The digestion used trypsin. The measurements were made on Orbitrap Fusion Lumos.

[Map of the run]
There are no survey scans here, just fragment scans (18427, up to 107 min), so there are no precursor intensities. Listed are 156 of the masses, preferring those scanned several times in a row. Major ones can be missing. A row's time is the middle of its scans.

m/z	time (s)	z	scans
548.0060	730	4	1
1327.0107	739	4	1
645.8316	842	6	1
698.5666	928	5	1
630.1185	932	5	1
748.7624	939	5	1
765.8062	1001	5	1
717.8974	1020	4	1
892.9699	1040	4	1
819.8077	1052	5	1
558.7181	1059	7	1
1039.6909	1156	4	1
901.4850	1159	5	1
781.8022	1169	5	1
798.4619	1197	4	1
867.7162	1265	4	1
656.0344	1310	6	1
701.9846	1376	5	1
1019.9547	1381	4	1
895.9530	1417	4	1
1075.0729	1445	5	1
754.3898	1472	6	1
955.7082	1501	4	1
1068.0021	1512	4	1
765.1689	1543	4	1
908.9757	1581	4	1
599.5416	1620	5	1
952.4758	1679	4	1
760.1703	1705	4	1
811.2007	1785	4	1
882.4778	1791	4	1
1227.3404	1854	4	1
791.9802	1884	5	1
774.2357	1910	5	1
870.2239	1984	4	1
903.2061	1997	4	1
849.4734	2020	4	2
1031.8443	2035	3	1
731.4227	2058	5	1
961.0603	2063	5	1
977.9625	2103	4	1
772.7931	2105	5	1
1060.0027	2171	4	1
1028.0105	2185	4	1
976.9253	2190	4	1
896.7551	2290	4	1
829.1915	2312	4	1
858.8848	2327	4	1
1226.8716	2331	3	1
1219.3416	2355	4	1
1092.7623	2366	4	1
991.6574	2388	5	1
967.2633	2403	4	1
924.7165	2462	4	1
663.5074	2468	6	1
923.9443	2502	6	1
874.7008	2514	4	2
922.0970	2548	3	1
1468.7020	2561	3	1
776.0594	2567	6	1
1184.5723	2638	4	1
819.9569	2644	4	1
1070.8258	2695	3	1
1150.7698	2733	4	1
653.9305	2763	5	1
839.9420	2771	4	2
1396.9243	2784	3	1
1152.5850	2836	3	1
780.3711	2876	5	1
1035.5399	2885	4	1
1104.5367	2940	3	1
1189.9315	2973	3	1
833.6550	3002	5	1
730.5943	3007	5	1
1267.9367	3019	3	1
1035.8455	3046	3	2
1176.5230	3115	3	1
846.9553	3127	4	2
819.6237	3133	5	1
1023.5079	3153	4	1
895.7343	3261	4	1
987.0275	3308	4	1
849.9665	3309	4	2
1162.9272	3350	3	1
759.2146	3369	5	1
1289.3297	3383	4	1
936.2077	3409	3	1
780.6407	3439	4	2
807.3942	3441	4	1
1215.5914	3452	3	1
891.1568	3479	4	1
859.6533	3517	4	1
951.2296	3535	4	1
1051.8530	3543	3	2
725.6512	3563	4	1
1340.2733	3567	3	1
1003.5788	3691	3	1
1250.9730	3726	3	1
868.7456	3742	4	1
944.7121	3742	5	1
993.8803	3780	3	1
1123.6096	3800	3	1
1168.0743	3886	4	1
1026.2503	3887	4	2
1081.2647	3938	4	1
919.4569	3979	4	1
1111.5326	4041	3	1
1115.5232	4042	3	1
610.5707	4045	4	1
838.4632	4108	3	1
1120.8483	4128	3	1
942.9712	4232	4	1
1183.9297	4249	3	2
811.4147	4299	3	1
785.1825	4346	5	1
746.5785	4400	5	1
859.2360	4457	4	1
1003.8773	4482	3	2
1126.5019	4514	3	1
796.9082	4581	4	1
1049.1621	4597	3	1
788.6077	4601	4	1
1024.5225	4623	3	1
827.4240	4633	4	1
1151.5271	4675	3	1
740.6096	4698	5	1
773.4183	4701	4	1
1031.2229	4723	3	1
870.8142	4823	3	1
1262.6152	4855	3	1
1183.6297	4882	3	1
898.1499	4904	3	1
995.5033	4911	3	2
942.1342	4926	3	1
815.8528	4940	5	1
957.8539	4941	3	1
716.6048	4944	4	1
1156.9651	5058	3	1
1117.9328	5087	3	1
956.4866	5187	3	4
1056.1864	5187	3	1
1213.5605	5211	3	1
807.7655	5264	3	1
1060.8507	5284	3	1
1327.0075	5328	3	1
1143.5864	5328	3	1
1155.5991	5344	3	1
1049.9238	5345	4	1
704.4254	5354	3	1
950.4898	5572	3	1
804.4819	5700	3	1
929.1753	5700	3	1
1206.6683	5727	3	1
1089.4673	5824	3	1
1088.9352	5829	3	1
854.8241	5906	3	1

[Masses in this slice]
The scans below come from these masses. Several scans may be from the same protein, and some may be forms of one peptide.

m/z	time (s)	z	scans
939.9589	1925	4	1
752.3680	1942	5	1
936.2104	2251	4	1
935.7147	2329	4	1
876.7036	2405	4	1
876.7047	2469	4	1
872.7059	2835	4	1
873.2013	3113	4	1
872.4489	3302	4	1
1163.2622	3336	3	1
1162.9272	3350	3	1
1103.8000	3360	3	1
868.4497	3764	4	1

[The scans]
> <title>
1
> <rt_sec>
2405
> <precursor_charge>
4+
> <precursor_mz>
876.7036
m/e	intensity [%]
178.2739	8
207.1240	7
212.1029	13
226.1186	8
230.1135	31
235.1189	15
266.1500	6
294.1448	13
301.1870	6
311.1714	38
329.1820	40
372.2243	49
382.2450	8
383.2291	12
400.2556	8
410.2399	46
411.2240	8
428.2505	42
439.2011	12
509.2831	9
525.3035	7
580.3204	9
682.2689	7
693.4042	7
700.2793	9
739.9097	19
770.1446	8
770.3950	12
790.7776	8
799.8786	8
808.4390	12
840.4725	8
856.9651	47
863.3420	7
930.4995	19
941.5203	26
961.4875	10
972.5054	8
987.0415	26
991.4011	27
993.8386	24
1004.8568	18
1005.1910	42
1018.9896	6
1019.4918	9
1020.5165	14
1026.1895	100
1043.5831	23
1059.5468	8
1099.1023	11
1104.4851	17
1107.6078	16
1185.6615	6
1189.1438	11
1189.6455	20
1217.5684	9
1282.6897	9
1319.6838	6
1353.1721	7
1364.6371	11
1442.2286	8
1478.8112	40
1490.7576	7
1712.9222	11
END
Top hit: QTVVPPPM(ox)C(cam)TYQLLFPHPVNQVTFLAHPQK (prob. 0.99)
Ions assigned: PH-CO internal at 207.1240 | b2-H2O at 212.1029 | PQ internal at 226.1186 | b2 at 230.1135 | PH internal at 235.1189 | a3 at 301.1870 | b3-H2O at 311.1714 | b3 at 329.1820 | y3 at 372.2243 | a4 at 400.2556 | b4-H2O at 410.2399 | b4-NH3 at 411.2240 | b4 at 428.2505 | PPPM(ox) internal at 439.2011 | y4 at 509.2831 | b5 at 525.3035 | y5 at 580.3204 | y6 at 693.4042 | PPPM(ox)C(cam)T internal at 700.2793 | y13^2+ at 739.9097 | y14^2+ at 808.4390 | y7 at 840.4725 | y15^2+ at 856.9651 | y16^2+ at 930.4995 | y8 at 941.5203 | y24^3+ at 961.4875 | y17^2+ at 987.0415 | y25^3+ at 993.8386 | y26^3+ at 1026.1895 | y18^2+ at 1043.5831 | y19-NH3^2+ at 1099.1023 | y19^2+ at 1107.6078 | y20^2+ at 1189.1438 | y20^2+ isotope at 1189.6455 | y11 at 1282.6897 | y22^2+ at 1319.6838 | y13 at 1478.8112 | y15 at 1712.9222

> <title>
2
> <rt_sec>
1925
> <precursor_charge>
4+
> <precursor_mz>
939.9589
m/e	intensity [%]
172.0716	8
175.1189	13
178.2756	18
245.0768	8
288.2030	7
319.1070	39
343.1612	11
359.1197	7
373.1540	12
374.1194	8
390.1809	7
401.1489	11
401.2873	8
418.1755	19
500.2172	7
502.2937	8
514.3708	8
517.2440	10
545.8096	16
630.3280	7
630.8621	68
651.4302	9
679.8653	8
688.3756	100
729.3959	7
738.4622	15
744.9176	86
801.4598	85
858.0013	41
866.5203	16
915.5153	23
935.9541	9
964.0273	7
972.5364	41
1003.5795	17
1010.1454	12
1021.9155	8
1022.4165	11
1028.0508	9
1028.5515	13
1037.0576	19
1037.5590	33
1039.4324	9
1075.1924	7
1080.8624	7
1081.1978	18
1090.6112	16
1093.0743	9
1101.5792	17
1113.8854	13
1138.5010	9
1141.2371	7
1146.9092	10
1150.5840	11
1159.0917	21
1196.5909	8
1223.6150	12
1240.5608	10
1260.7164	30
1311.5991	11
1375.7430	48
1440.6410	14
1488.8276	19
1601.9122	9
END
Top hit: GNM(ox)VVLVHDSGDAEDEENDILLN(deam)GLSHQSHLILR (prob. 0.99)
Ions assigned: b2 at 172.0716 | y1 at 175.1189 | ED internal at 245.0768 | y2 at 288.2030 | b3 at 319.1070 | NDI internal at 343.1612 | END internal at 359.1197 | EDE internal at 374.1194 | a4 at 390.1809 | b4-NH3 at 401.1489 | y3 at 401.2873 | b4 at 418.1755 | b5-NH3 at 500.2172 | y8^2+ at 502.2937 | y4 at 514.3708 | b5 at 517.2440 | y9^2+ at 545.8096 | b6 at 630.3280 | y11^2+ at 630.8621 | y5 at 651.4302 | y12-NH3^2+ at 679.8653 | y12^2+ at 688.3756 | b7 at 729.3959 | y6 at 738.4622 | y13^2+ at 744.9176 | y14^2+ at 801.4598 | y15^2+ at 858.0013 | y7 at 866.5203 | y16^2+ at 915.5153 | y17-NH3^2+ at 964.0273 | y17^2+ at 972.5364 | y8 at 1003.5795 | y27^3+ at 1010.1454 | b19^2+ at 1021.9155 | b19^2+ isotope at 1022.4165 | y18-H2O^2+ at 1028.0508 | y18-NH3^2+ at 1028.5515 | y18^2+ at 1037.0576 | y18^2+ isotope at 1037.5590 | y29^3+ at 1080.8624 | y29^3+ isotope at 1081.1978 | y9 at 1090.6112 | y19-NH3^2+ at 1093.0743 | y19^2+ at 1101.5792 | y30^3+ at 1113.8854 | y31^3+ at 1146.9092 | y20-NH3^2+ at 1150.5840 | y20^2+ at 1159.0917 | y21^2+ at 1223.6150 | b12 at 1240.5608 | y11 at 1260.7164 | b13 at 1311.5991 | y12 at 1375.7430 | b14 at 1440.6410 | y13 at 1488.8276 | y14 at 1601.9122

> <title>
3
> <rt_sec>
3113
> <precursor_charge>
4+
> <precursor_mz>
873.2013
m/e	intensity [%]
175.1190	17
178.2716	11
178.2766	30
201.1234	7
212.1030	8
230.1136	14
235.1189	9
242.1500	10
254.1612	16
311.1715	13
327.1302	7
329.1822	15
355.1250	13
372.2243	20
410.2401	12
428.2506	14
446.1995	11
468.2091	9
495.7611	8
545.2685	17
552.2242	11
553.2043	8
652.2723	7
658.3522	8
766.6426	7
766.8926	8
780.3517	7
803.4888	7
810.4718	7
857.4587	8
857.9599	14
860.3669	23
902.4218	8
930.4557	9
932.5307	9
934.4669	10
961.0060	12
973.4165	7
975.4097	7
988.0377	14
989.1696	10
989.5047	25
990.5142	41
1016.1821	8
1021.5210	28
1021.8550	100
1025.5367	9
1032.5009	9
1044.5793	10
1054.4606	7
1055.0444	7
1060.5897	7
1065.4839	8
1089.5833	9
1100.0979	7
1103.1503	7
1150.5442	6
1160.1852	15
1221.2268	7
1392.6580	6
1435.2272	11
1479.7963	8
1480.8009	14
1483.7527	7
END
Compared with scan 1, this peptide measures about 14.01 Da lighter. Shared peaks include scan 1's b2, b3, b4 and y3. Moved by the same mass, divided by the ion's charge: scan 1's y25^3+ to 989.1696, y26^3+ to 1021.5210.
Top hit: QTVVPPPMC(cam)TYQLLFPHPVN(deam)Q(deam)VTFLAHPQK (prob. 0.50); else QTVVPPPMC(cam)TYQLLFPHPVN(deam)QVTFLAHPQK at M+1 (prob. 0.20); else QTVVPPPMC(cam)TYQLLFPHPVNQ(deam)VTFLAHPQK at M+1 (prob. 0.05)
A deamidated peptide is hard to tell from a heavier isotope of the unmodified one.
Ions assigned under the best match: b2-H2O at 212.1030 | b2 at 230.1136 | b3-H2O at 311.1715 | b3 at 329.1822 | y3 at 372.2243 | b4-H2O at 410.2401 | b4 at 428.2506 | y15^2+ at 857.9599 | y17^2+ at 988.0377 | y25^3+ at 989.1696 | y25^3+ isotope at 989.5047 | y26^3+ at 1021.5210 | y18^2+ at 1044.5793 | y19-NH3^2+ at 1100.0979 | y13 at 1480.8009

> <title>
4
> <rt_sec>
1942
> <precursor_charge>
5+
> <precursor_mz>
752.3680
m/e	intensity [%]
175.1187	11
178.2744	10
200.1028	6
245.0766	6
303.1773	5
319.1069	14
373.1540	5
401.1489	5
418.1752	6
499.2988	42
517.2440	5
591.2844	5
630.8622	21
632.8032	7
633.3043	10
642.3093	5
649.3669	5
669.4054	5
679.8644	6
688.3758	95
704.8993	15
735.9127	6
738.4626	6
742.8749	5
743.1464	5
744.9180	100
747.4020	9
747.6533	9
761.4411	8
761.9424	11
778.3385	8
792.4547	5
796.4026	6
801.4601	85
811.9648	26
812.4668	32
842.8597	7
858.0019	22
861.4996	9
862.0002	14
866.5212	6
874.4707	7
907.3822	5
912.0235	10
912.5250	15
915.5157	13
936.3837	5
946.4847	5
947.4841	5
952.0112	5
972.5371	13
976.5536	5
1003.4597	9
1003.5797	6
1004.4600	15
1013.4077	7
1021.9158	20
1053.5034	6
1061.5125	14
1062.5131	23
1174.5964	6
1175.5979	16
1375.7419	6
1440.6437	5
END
Top hit: GNM(ox)VVLVHDSGDAEDEENDILLN(deam)GLSHQSHLILR at M+1 (prob. 0.90)
Ions assigned: y1 at 175.1187 | ED internal at 245.0766 | b3 at 319.1069 | b4-NH3 at 401.1489 | b4 at 418.1752 | b5 at 517.2440 | y11^2+ at 630.8622 | y12-NH3^2+ at 679.8644 | y12^2+ at 688.3758 | y13-H2O^2+ at 735.9127 | y6 at 738.4626 | y13^2+ at 744.9180 | b15^2+ at 778.3385 | y14-H2O^2+ at 792.4547 | y14^2+ at 801.4601 | b16^2+ at 842.8597 | y15^2+ at 858.0019 | y7 at 866.5212 | b17^2+ at 907.3822 | y16^2+ at 915.5157 | y17^2+ at 972.5371 | y8 at 1003.5797 | b19-NH3^2+ at 1013.4077 | b19^2+ at 1021.9158 | y12 at 1375.7419 | b14 at 1440.6437

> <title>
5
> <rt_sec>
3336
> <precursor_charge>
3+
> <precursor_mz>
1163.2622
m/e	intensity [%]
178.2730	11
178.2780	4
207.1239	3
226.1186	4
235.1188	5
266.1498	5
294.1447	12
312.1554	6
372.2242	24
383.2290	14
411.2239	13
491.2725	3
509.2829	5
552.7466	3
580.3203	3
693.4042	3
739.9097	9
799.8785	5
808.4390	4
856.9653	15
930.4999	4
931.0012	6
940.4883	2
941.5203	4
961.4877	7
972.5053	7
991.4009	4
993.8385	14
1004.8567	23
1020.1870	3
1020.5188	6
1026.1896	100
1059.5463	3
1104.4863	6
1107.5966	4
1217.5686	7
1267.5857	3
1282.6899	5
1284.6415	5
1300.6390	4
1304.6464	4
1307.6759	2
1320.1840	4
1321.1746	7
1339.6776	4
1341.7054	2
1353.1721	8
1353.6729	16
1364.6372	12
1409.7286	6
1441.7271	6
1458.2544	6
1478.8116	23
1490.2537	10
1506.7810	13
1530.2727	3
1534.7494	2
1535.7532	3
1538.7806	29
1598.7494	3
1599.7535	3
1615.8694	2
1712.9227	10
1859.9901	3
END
Against scan 1, the neutral mass is about 16.02 Da lighter. The peaks in common include that scan's y8, y11, y13, y13^2+, y14^2+, y15, y15^2+ and y16^2+.
Top hit: QTVVPPPMC(cam)TYQLLFPHPVNQVTFLAHPQK (prob. 0.90)
Ions assigned: b3-NH3 at 312.1554 | y3 at 372.2242 | b4-NH3 at 411.2239 | y4-H2O at 491.2725 | y4 at 509.2829 | y5 at 580.3203 | y6 at 693.4042 | y13^2+ at 739.9097 | y14^2+ at 808.4390 | y15^2+ at 856.9653 | y16^2+ at 930.4999 | y16^2+ isotope at 931.0012 | y8 at 941.5203 | y11 at 1282.6899 | y13 at 1478.8116 | b26^2+ at 1490.2537 | y14 at 1615.8694 | y15 at 1712.9227 | y16 at 1859.9901

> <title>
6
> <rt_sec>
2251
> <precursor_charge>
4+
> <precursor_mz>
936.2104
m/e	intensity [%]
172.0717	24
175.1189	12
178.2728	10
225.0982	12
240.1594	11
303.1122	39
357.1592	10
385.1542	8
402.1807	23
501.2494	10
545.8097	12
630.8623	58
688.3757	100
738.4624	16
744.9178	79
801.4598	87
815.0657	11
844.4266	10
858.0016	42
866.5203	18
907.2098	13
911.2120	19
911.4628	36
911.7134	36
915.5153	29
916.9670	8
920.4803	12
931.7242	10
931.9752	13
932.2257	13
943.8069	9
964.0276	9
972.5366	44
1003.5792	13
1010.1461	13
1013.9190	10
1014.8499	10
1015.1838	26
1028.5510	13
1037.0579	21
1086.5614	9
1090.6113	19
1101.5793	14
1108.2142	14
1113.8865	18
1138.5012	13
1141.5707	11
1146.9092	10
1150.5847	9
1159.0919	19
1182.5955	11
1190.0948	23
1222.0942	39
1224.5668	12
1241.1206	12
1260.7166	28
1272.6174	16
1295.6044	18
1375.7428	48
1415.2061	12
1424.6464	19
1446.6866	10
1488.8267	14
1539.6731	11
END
Top hit: GNMVVLVHDSGDAEDEENDILLN(deam)GLSHQSHLILR at M+1 (prob. 0.90)
Ions assigned: b2 at 172.0717 | y1 at 175.1189 | SH internal at 225.0982 | b3 at 303.1122 | b4-NH3 at 385.1542 | b4 at 402.1807 | b5 at 501.2494 | y9^2+ at 545.8097 | y11^2+ at 630.8623 | y12^2+ at 688.3757 | y6 at 738.4624 | y13^2+ at 744.9178 | y14^2+ at 801.4598 | y15^2+ at 858.0016 | y7 at 866.5203 | y16^2+ at 915.5153 | y17-NH3^2+ at 964.0276 | y17^2+ at 972.5366 | y8 at 1003.5792 | y27^3+ at 1010.1461 | b19^2+ at 1013.9190 | y18-NH3^2+ at 1028.5510 | y18^2+ at 1037.0579 | y9 at 1090.6113 | y19^2+ at 1101.5793 | y30^3+ at 1113.8865 | y31^3+ at 1146.9092 | y20-NH3^2+ at 1150.5847 | y20^2+ at 1159.0919 | b12 at 1224.5668 | y11 at 1260.7166 | b13 at 1295.6044 | y12 at 1375.7428 | b14 at 1424.6464 | y13 at 1488.8267 | b15 at 1539.6731

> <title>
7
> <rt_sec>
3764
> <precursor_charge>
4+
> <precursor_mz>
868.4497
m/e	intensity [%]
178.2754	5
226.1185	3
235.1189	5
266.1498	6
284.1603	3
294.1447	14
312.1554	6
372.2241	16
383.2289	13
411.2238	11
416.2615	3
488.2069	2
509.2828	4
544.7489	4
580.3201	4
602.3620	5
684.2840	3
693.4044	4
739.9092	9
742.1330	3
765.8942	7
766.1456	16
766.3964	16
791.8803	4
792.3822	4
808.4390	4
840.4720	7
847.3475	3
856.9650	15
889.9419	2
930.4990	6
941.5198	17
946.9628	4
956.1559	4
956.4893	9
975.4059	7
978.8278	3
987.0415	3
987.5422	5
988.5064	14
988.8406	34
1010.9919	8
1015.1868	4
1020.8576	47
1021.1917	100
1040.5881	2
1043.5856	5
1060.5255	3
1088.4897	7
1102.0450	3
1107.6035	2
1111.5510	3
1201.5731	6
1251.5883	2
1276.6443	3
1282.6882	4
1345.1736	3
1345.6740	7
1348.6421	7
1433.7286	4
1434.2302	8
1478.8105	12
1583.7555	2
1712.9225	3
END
Relative to scan 5, the neutral mass is about 17.00 Da lighter. Recurring here: that scan's y8, y11, y13, y13^2+, y14^2+, y15, y15^2+ and y16^2+.
Top hit: (pyro)-QTVVPPPMC(cam)TYQLLFPHPVNQVTFLAHPQK (prob. 0.99)
Ions assigned: PQ internal at 226.1185 | PH internal at 235.1189 | a3 at 284.1603 | b3-H2O at 294.1447 | b3 at 312.1554 | y3 at 372.2241 | a4 at 383.2289 | b4 at 411.2238 | y4 at 509.2828 | y5 at 580.3201 | PPPMC(cam)T internal at 684.2840 | y6 at 693.4044 | y13^2+ at 739.9092 | y14^2+ at 808.4390 | y7 at 840.4720 | y15^2+ at 856.9650 | y16^2+ at 930.4990 | y8 at 941.5198 | y24^3+ at 956.1559 | y24^3+ isotope at 956.4893 | y17^2+ at 987.0415 | y17^2+ isotope at 987.5422 | y25^3+ at 988.5064 | y25^3+ isotope at 988.8406 | y26^3+ at 1020.8576 | y26^3+ isotope at 1021.1917 | y9 at 1040.5881 | y18^2+ at 1043.5856 | y19^2+ at 1107.6035 | y11 at 1282.6882 | y24^2+ at 1433.7286 | y24^2+ isotope at 1434.2302 | y13 at 1478.8105 | y15 at 1712.9225

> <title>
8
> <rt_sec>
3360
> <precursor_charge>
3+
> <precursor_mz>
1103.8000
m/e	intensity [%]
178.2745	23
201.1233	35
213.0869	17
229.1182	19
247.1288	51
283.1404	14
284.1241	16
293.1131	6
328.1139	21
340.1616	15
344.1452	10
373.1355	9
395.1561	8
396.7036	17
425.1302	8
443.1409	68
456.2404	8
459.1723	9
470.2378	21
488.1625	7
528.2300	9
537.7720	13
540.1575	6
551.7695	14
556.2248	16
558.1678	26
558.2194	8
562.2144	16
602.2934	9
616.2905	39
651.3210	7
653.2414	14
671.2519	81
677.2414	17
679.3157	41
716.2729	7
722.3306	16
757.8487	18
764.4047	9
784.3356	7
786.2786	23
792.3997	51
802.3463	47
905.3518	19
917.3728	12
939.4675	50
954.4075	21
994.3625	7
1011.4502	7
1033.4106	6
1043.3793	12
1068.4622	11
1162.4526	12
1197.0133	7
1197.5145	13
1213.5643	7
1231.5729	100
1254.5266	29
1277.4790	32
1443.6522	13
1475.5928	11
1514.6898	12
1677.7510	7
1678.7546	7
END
Top hit: PGQATSHIFYEPDAYDDLDQEDPDDDLDI (prob. 0.99)
Ions assigned: PD internal at 213.0869 | y2-H2O at 229.1182 | y2 at 247.1288 | b3 at 283.1404 | PDA internal at 284.1241 | YE internal at 293.1131 | DPD internal at 328.1139 | b7^2+ at 340.1616 | DDL internal at 344.1452 | DQE internal at 373.1355 | b8^2+ at 396.7036 | DPDD internal at 443.1409 | DDLD internal at 459.1723 | b9^2+ at 470.2378 | DQED internal at 488.1625 | b10^2+ at 551.7695 | PDDDL internal at 556.2248 | PDAYD internal at 562.2144 | b11^2+ at 616.2905 | a7 at 651.3210 | PDDDLD internal at 671.2519 | PDAYDD internal at 677.2414 | b7 at 679.3157 | b13^2+ at 722.3306 | b14^2+ at 757.8487 | a8 at 764.4047 | y7-H2O at 784.3356 | b8 at 792.3997 | y7 at 802.3463 | y8 at 917.3728 | b9 at 939.4675 | b17^2+ at 954.4075 | b19^2+ at 1068.4622 | b21^2+ at 1197.0133 | b21^2+ isotope at 1197.5145 | b11-H2O at 1213.5643 | b11 at 1231.5729 | b22^2+ at 1254.5266 | b13 at 1443.6522 | b26^2+ at 1475.5928 | b14 at 1514.6898 | b15 at 1677.7510 | b15 isotope at 1678.7546

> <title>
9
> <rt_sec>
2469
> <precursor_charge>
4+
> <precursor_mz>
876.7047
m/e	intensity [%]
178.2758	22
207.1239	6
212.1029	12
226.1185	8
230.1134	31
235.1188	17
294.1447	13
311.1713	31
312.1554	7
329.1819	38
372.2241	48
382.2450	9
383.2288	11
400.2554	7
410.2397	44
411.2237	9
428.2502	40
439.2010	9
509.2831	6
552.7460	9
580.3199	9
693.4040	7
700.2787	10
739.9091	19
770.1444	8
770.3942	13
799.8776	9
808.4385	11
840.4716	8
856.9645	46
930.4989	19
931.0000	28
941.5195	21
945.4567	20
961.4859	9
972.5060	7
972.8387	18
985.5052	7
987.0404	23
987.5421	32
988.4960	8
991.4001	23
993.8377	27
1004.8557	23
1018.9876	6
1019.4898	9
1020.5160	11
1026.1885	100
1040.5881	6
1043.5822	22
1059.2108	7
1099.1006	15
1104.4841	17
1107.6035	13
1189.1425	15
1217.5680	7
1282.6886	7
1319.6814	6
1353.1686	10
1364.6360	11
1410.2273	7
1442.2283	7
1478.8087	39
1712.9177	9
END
The same precursor as scan 1. Shared peaks include that scan's y17^2+, y18^2+, y19^2+, y20^2+, y22^2+, y24^3+, y25^3+ and y26^3+.
Top hit: QTVVPPPM(ox)C(cam)TYQLLFPHPVNQVTFLAHPQK (prob. 0.99)
Ions assigned: PH-CO internal at 207.1239 | b2-H2O at 212.1029 | PQ internal at 226.1185 | b2 at 230.1134 | PH internal at 235.1188 | b3-H2O at 311.1713 | b3-NH3 at 312.1554 | b3 at 329.1819 | y3 at 372.2241 | a4 at 400.2554 | b4-H2O at 410.2397 | b4-NH3 at 411.2237 | b4 at 428.2502 | PPPM(ox) internal at 439.2010 | y4 at 509.2831 | y5 at 580.3199 | y6 at 693.4040 | PPPM(ox)C(cam)T internal at 700.2787 | y13^2+ at 739.9091 | y14^2+ at 808.4385 | y7 at 840.4716 | y15^2+ at 856.9645 | y16^2+ at 930.4989 | y16^2+ isotope at 931.0000 | y8 at 941.5195 | y24^3+ at 961.4859 | y17^2+ at 987.0404 | y17^2+ isotope at 987.5421 | y25^3+ at 993.8377 | y26^3+ at 1026.1885 | y9 at 1040.5881 | y18^2+ at 1043.5822 | y27^3+ at 1059.2108 | y19-NH3^2+ at 1099.1006 | y19^2+ at 1107.6035 | y20^2+ at 1189.1425 | y11 at 1282.6886 | y22^2+ at 1319.6814 | y13 at 1478.8087 | y15 at 1712.9177

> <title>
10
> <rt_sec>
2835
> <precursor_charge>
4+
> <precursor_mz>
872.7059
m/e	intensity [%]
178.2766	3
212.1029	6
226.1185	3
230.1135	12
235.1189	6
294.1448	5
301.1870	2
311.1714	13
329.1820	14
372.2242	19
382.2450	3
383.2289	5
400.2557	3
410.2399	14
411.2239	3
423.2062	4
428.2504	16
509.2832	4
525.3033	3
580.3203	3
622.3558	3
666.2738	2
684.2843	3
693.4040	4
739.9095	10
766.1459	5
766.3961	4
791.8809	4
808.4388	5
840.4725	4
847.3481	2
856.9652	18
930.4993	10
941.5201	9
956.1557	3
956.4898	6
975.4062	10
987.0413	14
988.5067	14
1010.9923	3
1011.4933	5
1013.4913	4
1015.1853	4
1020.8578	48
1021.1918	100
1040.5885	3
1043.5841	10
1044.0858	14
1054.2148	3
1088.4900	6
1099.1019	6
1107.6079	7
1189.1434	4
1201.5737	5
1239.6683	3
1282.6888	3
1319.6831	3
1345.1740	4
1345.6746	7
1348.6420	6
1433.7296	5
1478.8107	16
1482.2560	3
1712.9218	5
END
Same neutral mass as scan 5, at another charge, but 8 min earlier. Shared peaks include that scan's y8, y11, y13, y13^2+, y14^2+, y15, y15^2+ and y16^2+.
Top hit: QTVVPPPMC(cam)TYQLLFPHPVNQVTFLAHPQK (prob. 0.99)
Ions assigned: b2-H2O at 212.1029 | PQ internal at 226.1185 | b2 at 230.1135 | PH internal at 235.1189 | a3 at 301.1870 | b3-H2O at 311.1714 | b3 at 329.1820 | y3 at 372.2242 | a4 at 400.2557 | b4-H2O at 410.2399 | b4-NH3 at 411.2239 | PPPM internal at 423.2062 | b4 at 428.2504 | y4 at 509.2832 | b5 at 525.3033 | y5 at 580.3203 | b6 at 622.3558 | PPPMC(cam)T internal at 684.2843 | y6 at 693.4040 | y13^2+ at 739.9095 | y14^2+ at 808.4388 | y7 at 840.4725 | y15^2+ at 856.9652 | y16^2+ at 930.4993 | y8 at 941.5201 | y24^3+ at 956.1557 | y24^3+ isotope at 956.4898 | y17^2+ at 987.0413 | y25^3+ at 988.5067 | y26^3+ at 1020.8578 | y26^3+ isotope at 1021.1918 | y9 at 1040.5885 | y18^2+ at 1043.5841 | y18^2+ isotope at 1044.0858 | y19-NH3^2+ at 1099.1019 | y19^2+ at 1107.6079 | y20^2+ at 1189.1434 | y21^2+ at 1239.6683 | y11 at 1282.6888 | y22^2+ at 1319.6831 | y24^2+ at 1433.7296 | y13 at 1478.8107 | y25^2+ at 1482.2560 | y15 at 1712.9218

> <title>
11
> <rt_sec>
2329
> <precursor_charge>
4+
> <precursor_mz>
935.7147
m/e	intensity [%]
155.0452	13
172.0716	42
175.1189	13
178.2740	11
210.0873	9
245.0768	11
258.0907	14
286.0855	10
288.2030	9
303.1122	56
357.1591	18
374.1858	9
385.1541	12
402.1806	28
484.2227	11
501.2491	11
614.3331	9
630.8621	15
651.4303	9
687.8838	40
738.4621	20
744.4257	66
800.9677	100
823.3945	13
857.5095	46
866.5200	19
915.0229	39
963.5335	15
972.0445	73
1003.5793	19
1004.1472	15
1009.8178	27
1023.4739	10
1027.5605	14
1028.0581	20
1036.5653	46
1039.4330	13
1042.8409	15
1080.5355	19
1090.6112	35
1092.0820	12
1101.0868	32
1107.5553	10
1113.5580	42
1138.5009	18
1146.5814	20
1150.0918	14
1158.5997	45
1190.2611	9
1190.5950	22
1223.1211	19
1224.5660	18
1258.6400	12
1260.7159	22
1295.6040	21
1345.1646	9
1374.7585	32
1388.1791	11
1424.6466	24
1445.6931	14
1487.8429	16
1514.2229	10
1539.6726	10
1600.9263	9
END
Relative to scan 2, the neutral mass is about 16.98 Da lighter. The peaks in common include that scan's y2, y5, y6, y7, y8, y9, y11 and y11^2+.
Top hit: GNMVVLVHDSGDAEDEENDILLNGLSHQSHLILR (prob. 0.99)
Ions assigned: b2-NH3 at 155.0452 | b2 at 172.0716 | y1 at 175.1189 | ED internal at 245.0768 | b3-NH3 at 286.0855 | y2 at 288.2030 | b3 at 303.1122 | a4 at 374.1858 | b4-NH3 at 385.1541 | b4 at 402.1806 | b5-NH3 at 484.2227 | b5 at 501.2491 | b6 at 614.3331 | y11^2+ at 630.8621 | y5 at 651.4303 | y12^2+ at 687.8838 | y6 at 738.4621 | y13^2+ at 744.4257 | y14^2+ at 800.9677 | y15^2+ at 857.5095 | y7 at 866.5200 | y16^2+ at 915.0229 | y17-NH3^2+ at 963.5335 | y17^2+ at 972.0445 | y8 at 1003.5793 | y27^3+ at 1009.8178 | y18-H2O^2+ at 1027.5605 | y18-NH3^2+ at 1028.0581 | y18^2+ at 1036.5653 | y28^3+ at 1042.8409 | y29^3+ at 1080.5355 | y9 at 1090.6112 | y19-H2O^2+ at 1092.0820 | y19^2+ at 1101.0868 | y30^3+ at 1113.5580 | y31^3+ at 1146.5814 | y20-NH3^2+ at 1150.0918 | y20^2+ at 1158.5997 | y32^3+ at 1190.2611 | y32^3+ isotope at 1190.5950 | y21^2+ at 1223.1211 | b12 at 1224.5660 | y22^2+ at 1258.6400 | y11 at 1260.7159 | b13 at 1295.6040 | y12 at 1374.7585 | y25^2+ at 1388.1791 | b14 at 1424.6466 | y26^2+ at 1445.6931 | y13 at 1487.8429 | y27^2+ at 1514.2229 | b15 at 1539.6726 | y14 at 1600.9263

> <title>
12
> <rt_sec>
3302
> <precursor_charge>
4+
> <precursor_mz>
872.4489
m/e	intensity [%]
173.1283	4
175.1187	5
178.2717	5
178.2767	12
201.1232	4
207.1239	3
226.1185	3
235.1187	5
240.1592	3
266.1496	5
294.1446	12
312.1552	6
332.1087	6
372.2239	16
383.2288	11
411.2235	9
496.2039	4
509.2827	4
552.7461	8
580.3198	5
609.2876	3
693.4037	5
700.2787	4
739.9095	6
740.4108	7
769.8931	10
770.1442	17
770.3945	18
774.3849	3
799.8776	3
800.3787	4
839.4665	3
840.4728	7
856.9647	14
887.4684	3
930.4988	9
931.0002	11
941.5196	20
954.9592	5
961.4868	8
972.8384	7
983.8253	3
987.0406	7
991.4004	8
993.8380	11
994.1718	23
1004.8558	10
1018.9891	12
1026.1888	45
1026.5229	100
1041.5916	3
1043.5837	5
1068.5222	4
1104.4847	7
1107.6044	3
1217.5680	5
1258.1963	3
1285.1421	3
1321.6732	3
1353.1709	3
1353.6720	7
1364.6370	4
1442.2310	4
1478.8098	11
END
Against scan 7, the neutral mass is about 16.00 Da heavier. Recurring here: scan 7's y8, y13, y13^2+, y15^2+, y16^2+, y17^2+, y18^2+ and y19^2+. Moved by the same mass, divided by the ion's charge: that scan's y24^3+ to 961.4868, y25^3+ to 993.8380, y26^3+ to 1026.1888.
Top hit: (pyro)-QTVVPPPM(ox)C(cam)TYQLLFPHPVNQVTFLAHPQK (prob. 0.99)
Ions assigned: b3-H2O at 294.1446 | b3 at 312.1552 | y3 at 372.2239 | a4 at 383.2288 | b4 at 411.2235 | y4 at 509.2827 | y5 at 580.3198 | y6 at 693.4037 | PPPM(ox)C(cam)T internal at 700.2787 | y13^2+ at 739.9095 | y13^2+ isotope at 740.4108 | y7 at 840.4728 | y15^2+ at 856.9647 | y16^2+ at 930.4988 | y16^2+ isotope at 931.0002 | y8 at 941.5196 | y24^3+ at 961.4868 | y17^2+ at 987.0406 | y25^3+ at 993.8380 | y25^3+ isotope at 994.1718 | y26^3+ at 1026.1888 | y26^3+ isotope at 1026.5229 | y18^2+ at 1043.5837 | y19^2+ at 1107.6044 | y13 at 1478.8098

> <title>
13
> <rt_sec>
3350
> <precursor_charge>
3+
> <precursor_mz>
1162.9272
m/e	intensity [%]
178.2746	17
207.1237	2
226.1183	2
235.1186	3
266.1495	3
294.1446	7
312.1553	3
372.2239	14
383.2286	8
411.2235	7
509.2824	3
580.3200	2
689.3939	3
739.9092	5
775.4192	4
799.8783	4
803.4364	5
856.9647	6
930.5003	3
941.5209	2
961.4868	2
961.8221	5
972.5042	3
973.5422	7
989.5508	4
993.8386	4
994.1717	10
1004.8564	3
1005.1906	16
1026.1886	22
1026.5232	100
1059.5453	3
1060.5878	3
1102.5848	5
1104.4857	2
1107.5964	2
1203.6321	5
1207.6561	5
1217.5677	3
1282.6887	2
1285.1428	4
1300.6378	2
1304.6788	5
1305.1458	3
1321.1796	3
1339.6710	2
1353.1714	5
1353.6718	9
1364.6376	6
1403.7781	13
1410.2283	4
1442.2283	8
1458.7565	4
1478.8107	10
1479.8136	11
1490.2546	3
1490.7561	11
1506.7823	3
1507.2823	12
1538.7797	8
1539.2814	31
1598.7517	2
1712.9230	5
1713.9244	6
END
Same neutral mass as scan 12, at another charge. Shared peaks include scan 12's y3, y4, y5, y8, y13, y13^2+, y15^2+ and y16^2+.
Top hit: (pyro)-QTVVPPPM(ox)C(cam)TYQLLFPHPVNQVTFLAHPQK (prob. 0.90)
Ions assigned: b3-H2O at 294.1446 | b3 at 312.1553 | y3 at 372.2239 | a4 at 383.2286 | b4 at 411.2235 | y4 at 509.2824 | y5 at 580.3200 | y13^2+ at 739.9092 | y15^2+ at 856.9647 | y16^2+ at 930.5003 | y8 at 941.5209 | y11 at 1282.6887 | y13 at 1478.8107 | y13 isotope at 1479.8136 | y25^2+ at 1490.2546 | y26-CH4SO^2+ at 1506.7823 | y26^2+ at 1538.7797 | y15 at 1712.9230 | y15 isotope at 1713.9244

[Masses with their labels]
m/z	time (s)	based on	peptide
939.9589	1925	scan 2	GNM(ox)VVLVHDSGDAEDEENDILLN(deam)GLSHQSHLILR
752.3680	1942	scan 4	GNM(ox)VVLVHDSGDAEDEENDILLN(deam)GLSHQSHLILR at M+1
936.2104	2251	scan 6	GNMVVLVHDSGDAEDEENDILLN(deam)GLSHQSHLILR at M+1
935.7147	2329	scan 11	GNMVVLVHDSGDAEDEENDILLNGLSHQSHLILR
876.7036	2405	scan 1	QTVVPPPM(ox)C(cam)TYQLLFPHPVNQVTFLAHPQK
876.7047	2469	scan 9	QTVVPPPM(ox)C(cam)TYQLLFPHPVNQVTFLAHPQK
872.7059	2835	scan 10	QTVVPPPMC(cam)TYQLLFPHPVNQVTFLAHPQK
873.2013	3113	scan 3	QTVVPPPMC(cam)TYQLLFPHPVN(deam)Q(deam)VTFLAHPQK (uncertain)
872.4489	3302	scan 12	(pyro)-QTVVPPPM(ox)C(cam)TYQLLFPHPVNQVTFLAHPQK
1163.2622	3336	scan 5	QTVVPPPMC(cam)TYQLLFPHPVNQVTFLAHPQK
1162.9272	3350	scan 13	(pyro)-QTVVPPPM(ox)C(cam)TYQLLFPHPVNQVTFLAHPQK
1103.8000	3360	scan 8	PGQATSHIFYEPDAYDDLDQEDPDDDLDI
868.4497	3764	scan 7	(pyro)-QTVVPPPMC(cam)TYQLLFPHPVNQVTFLAHPQK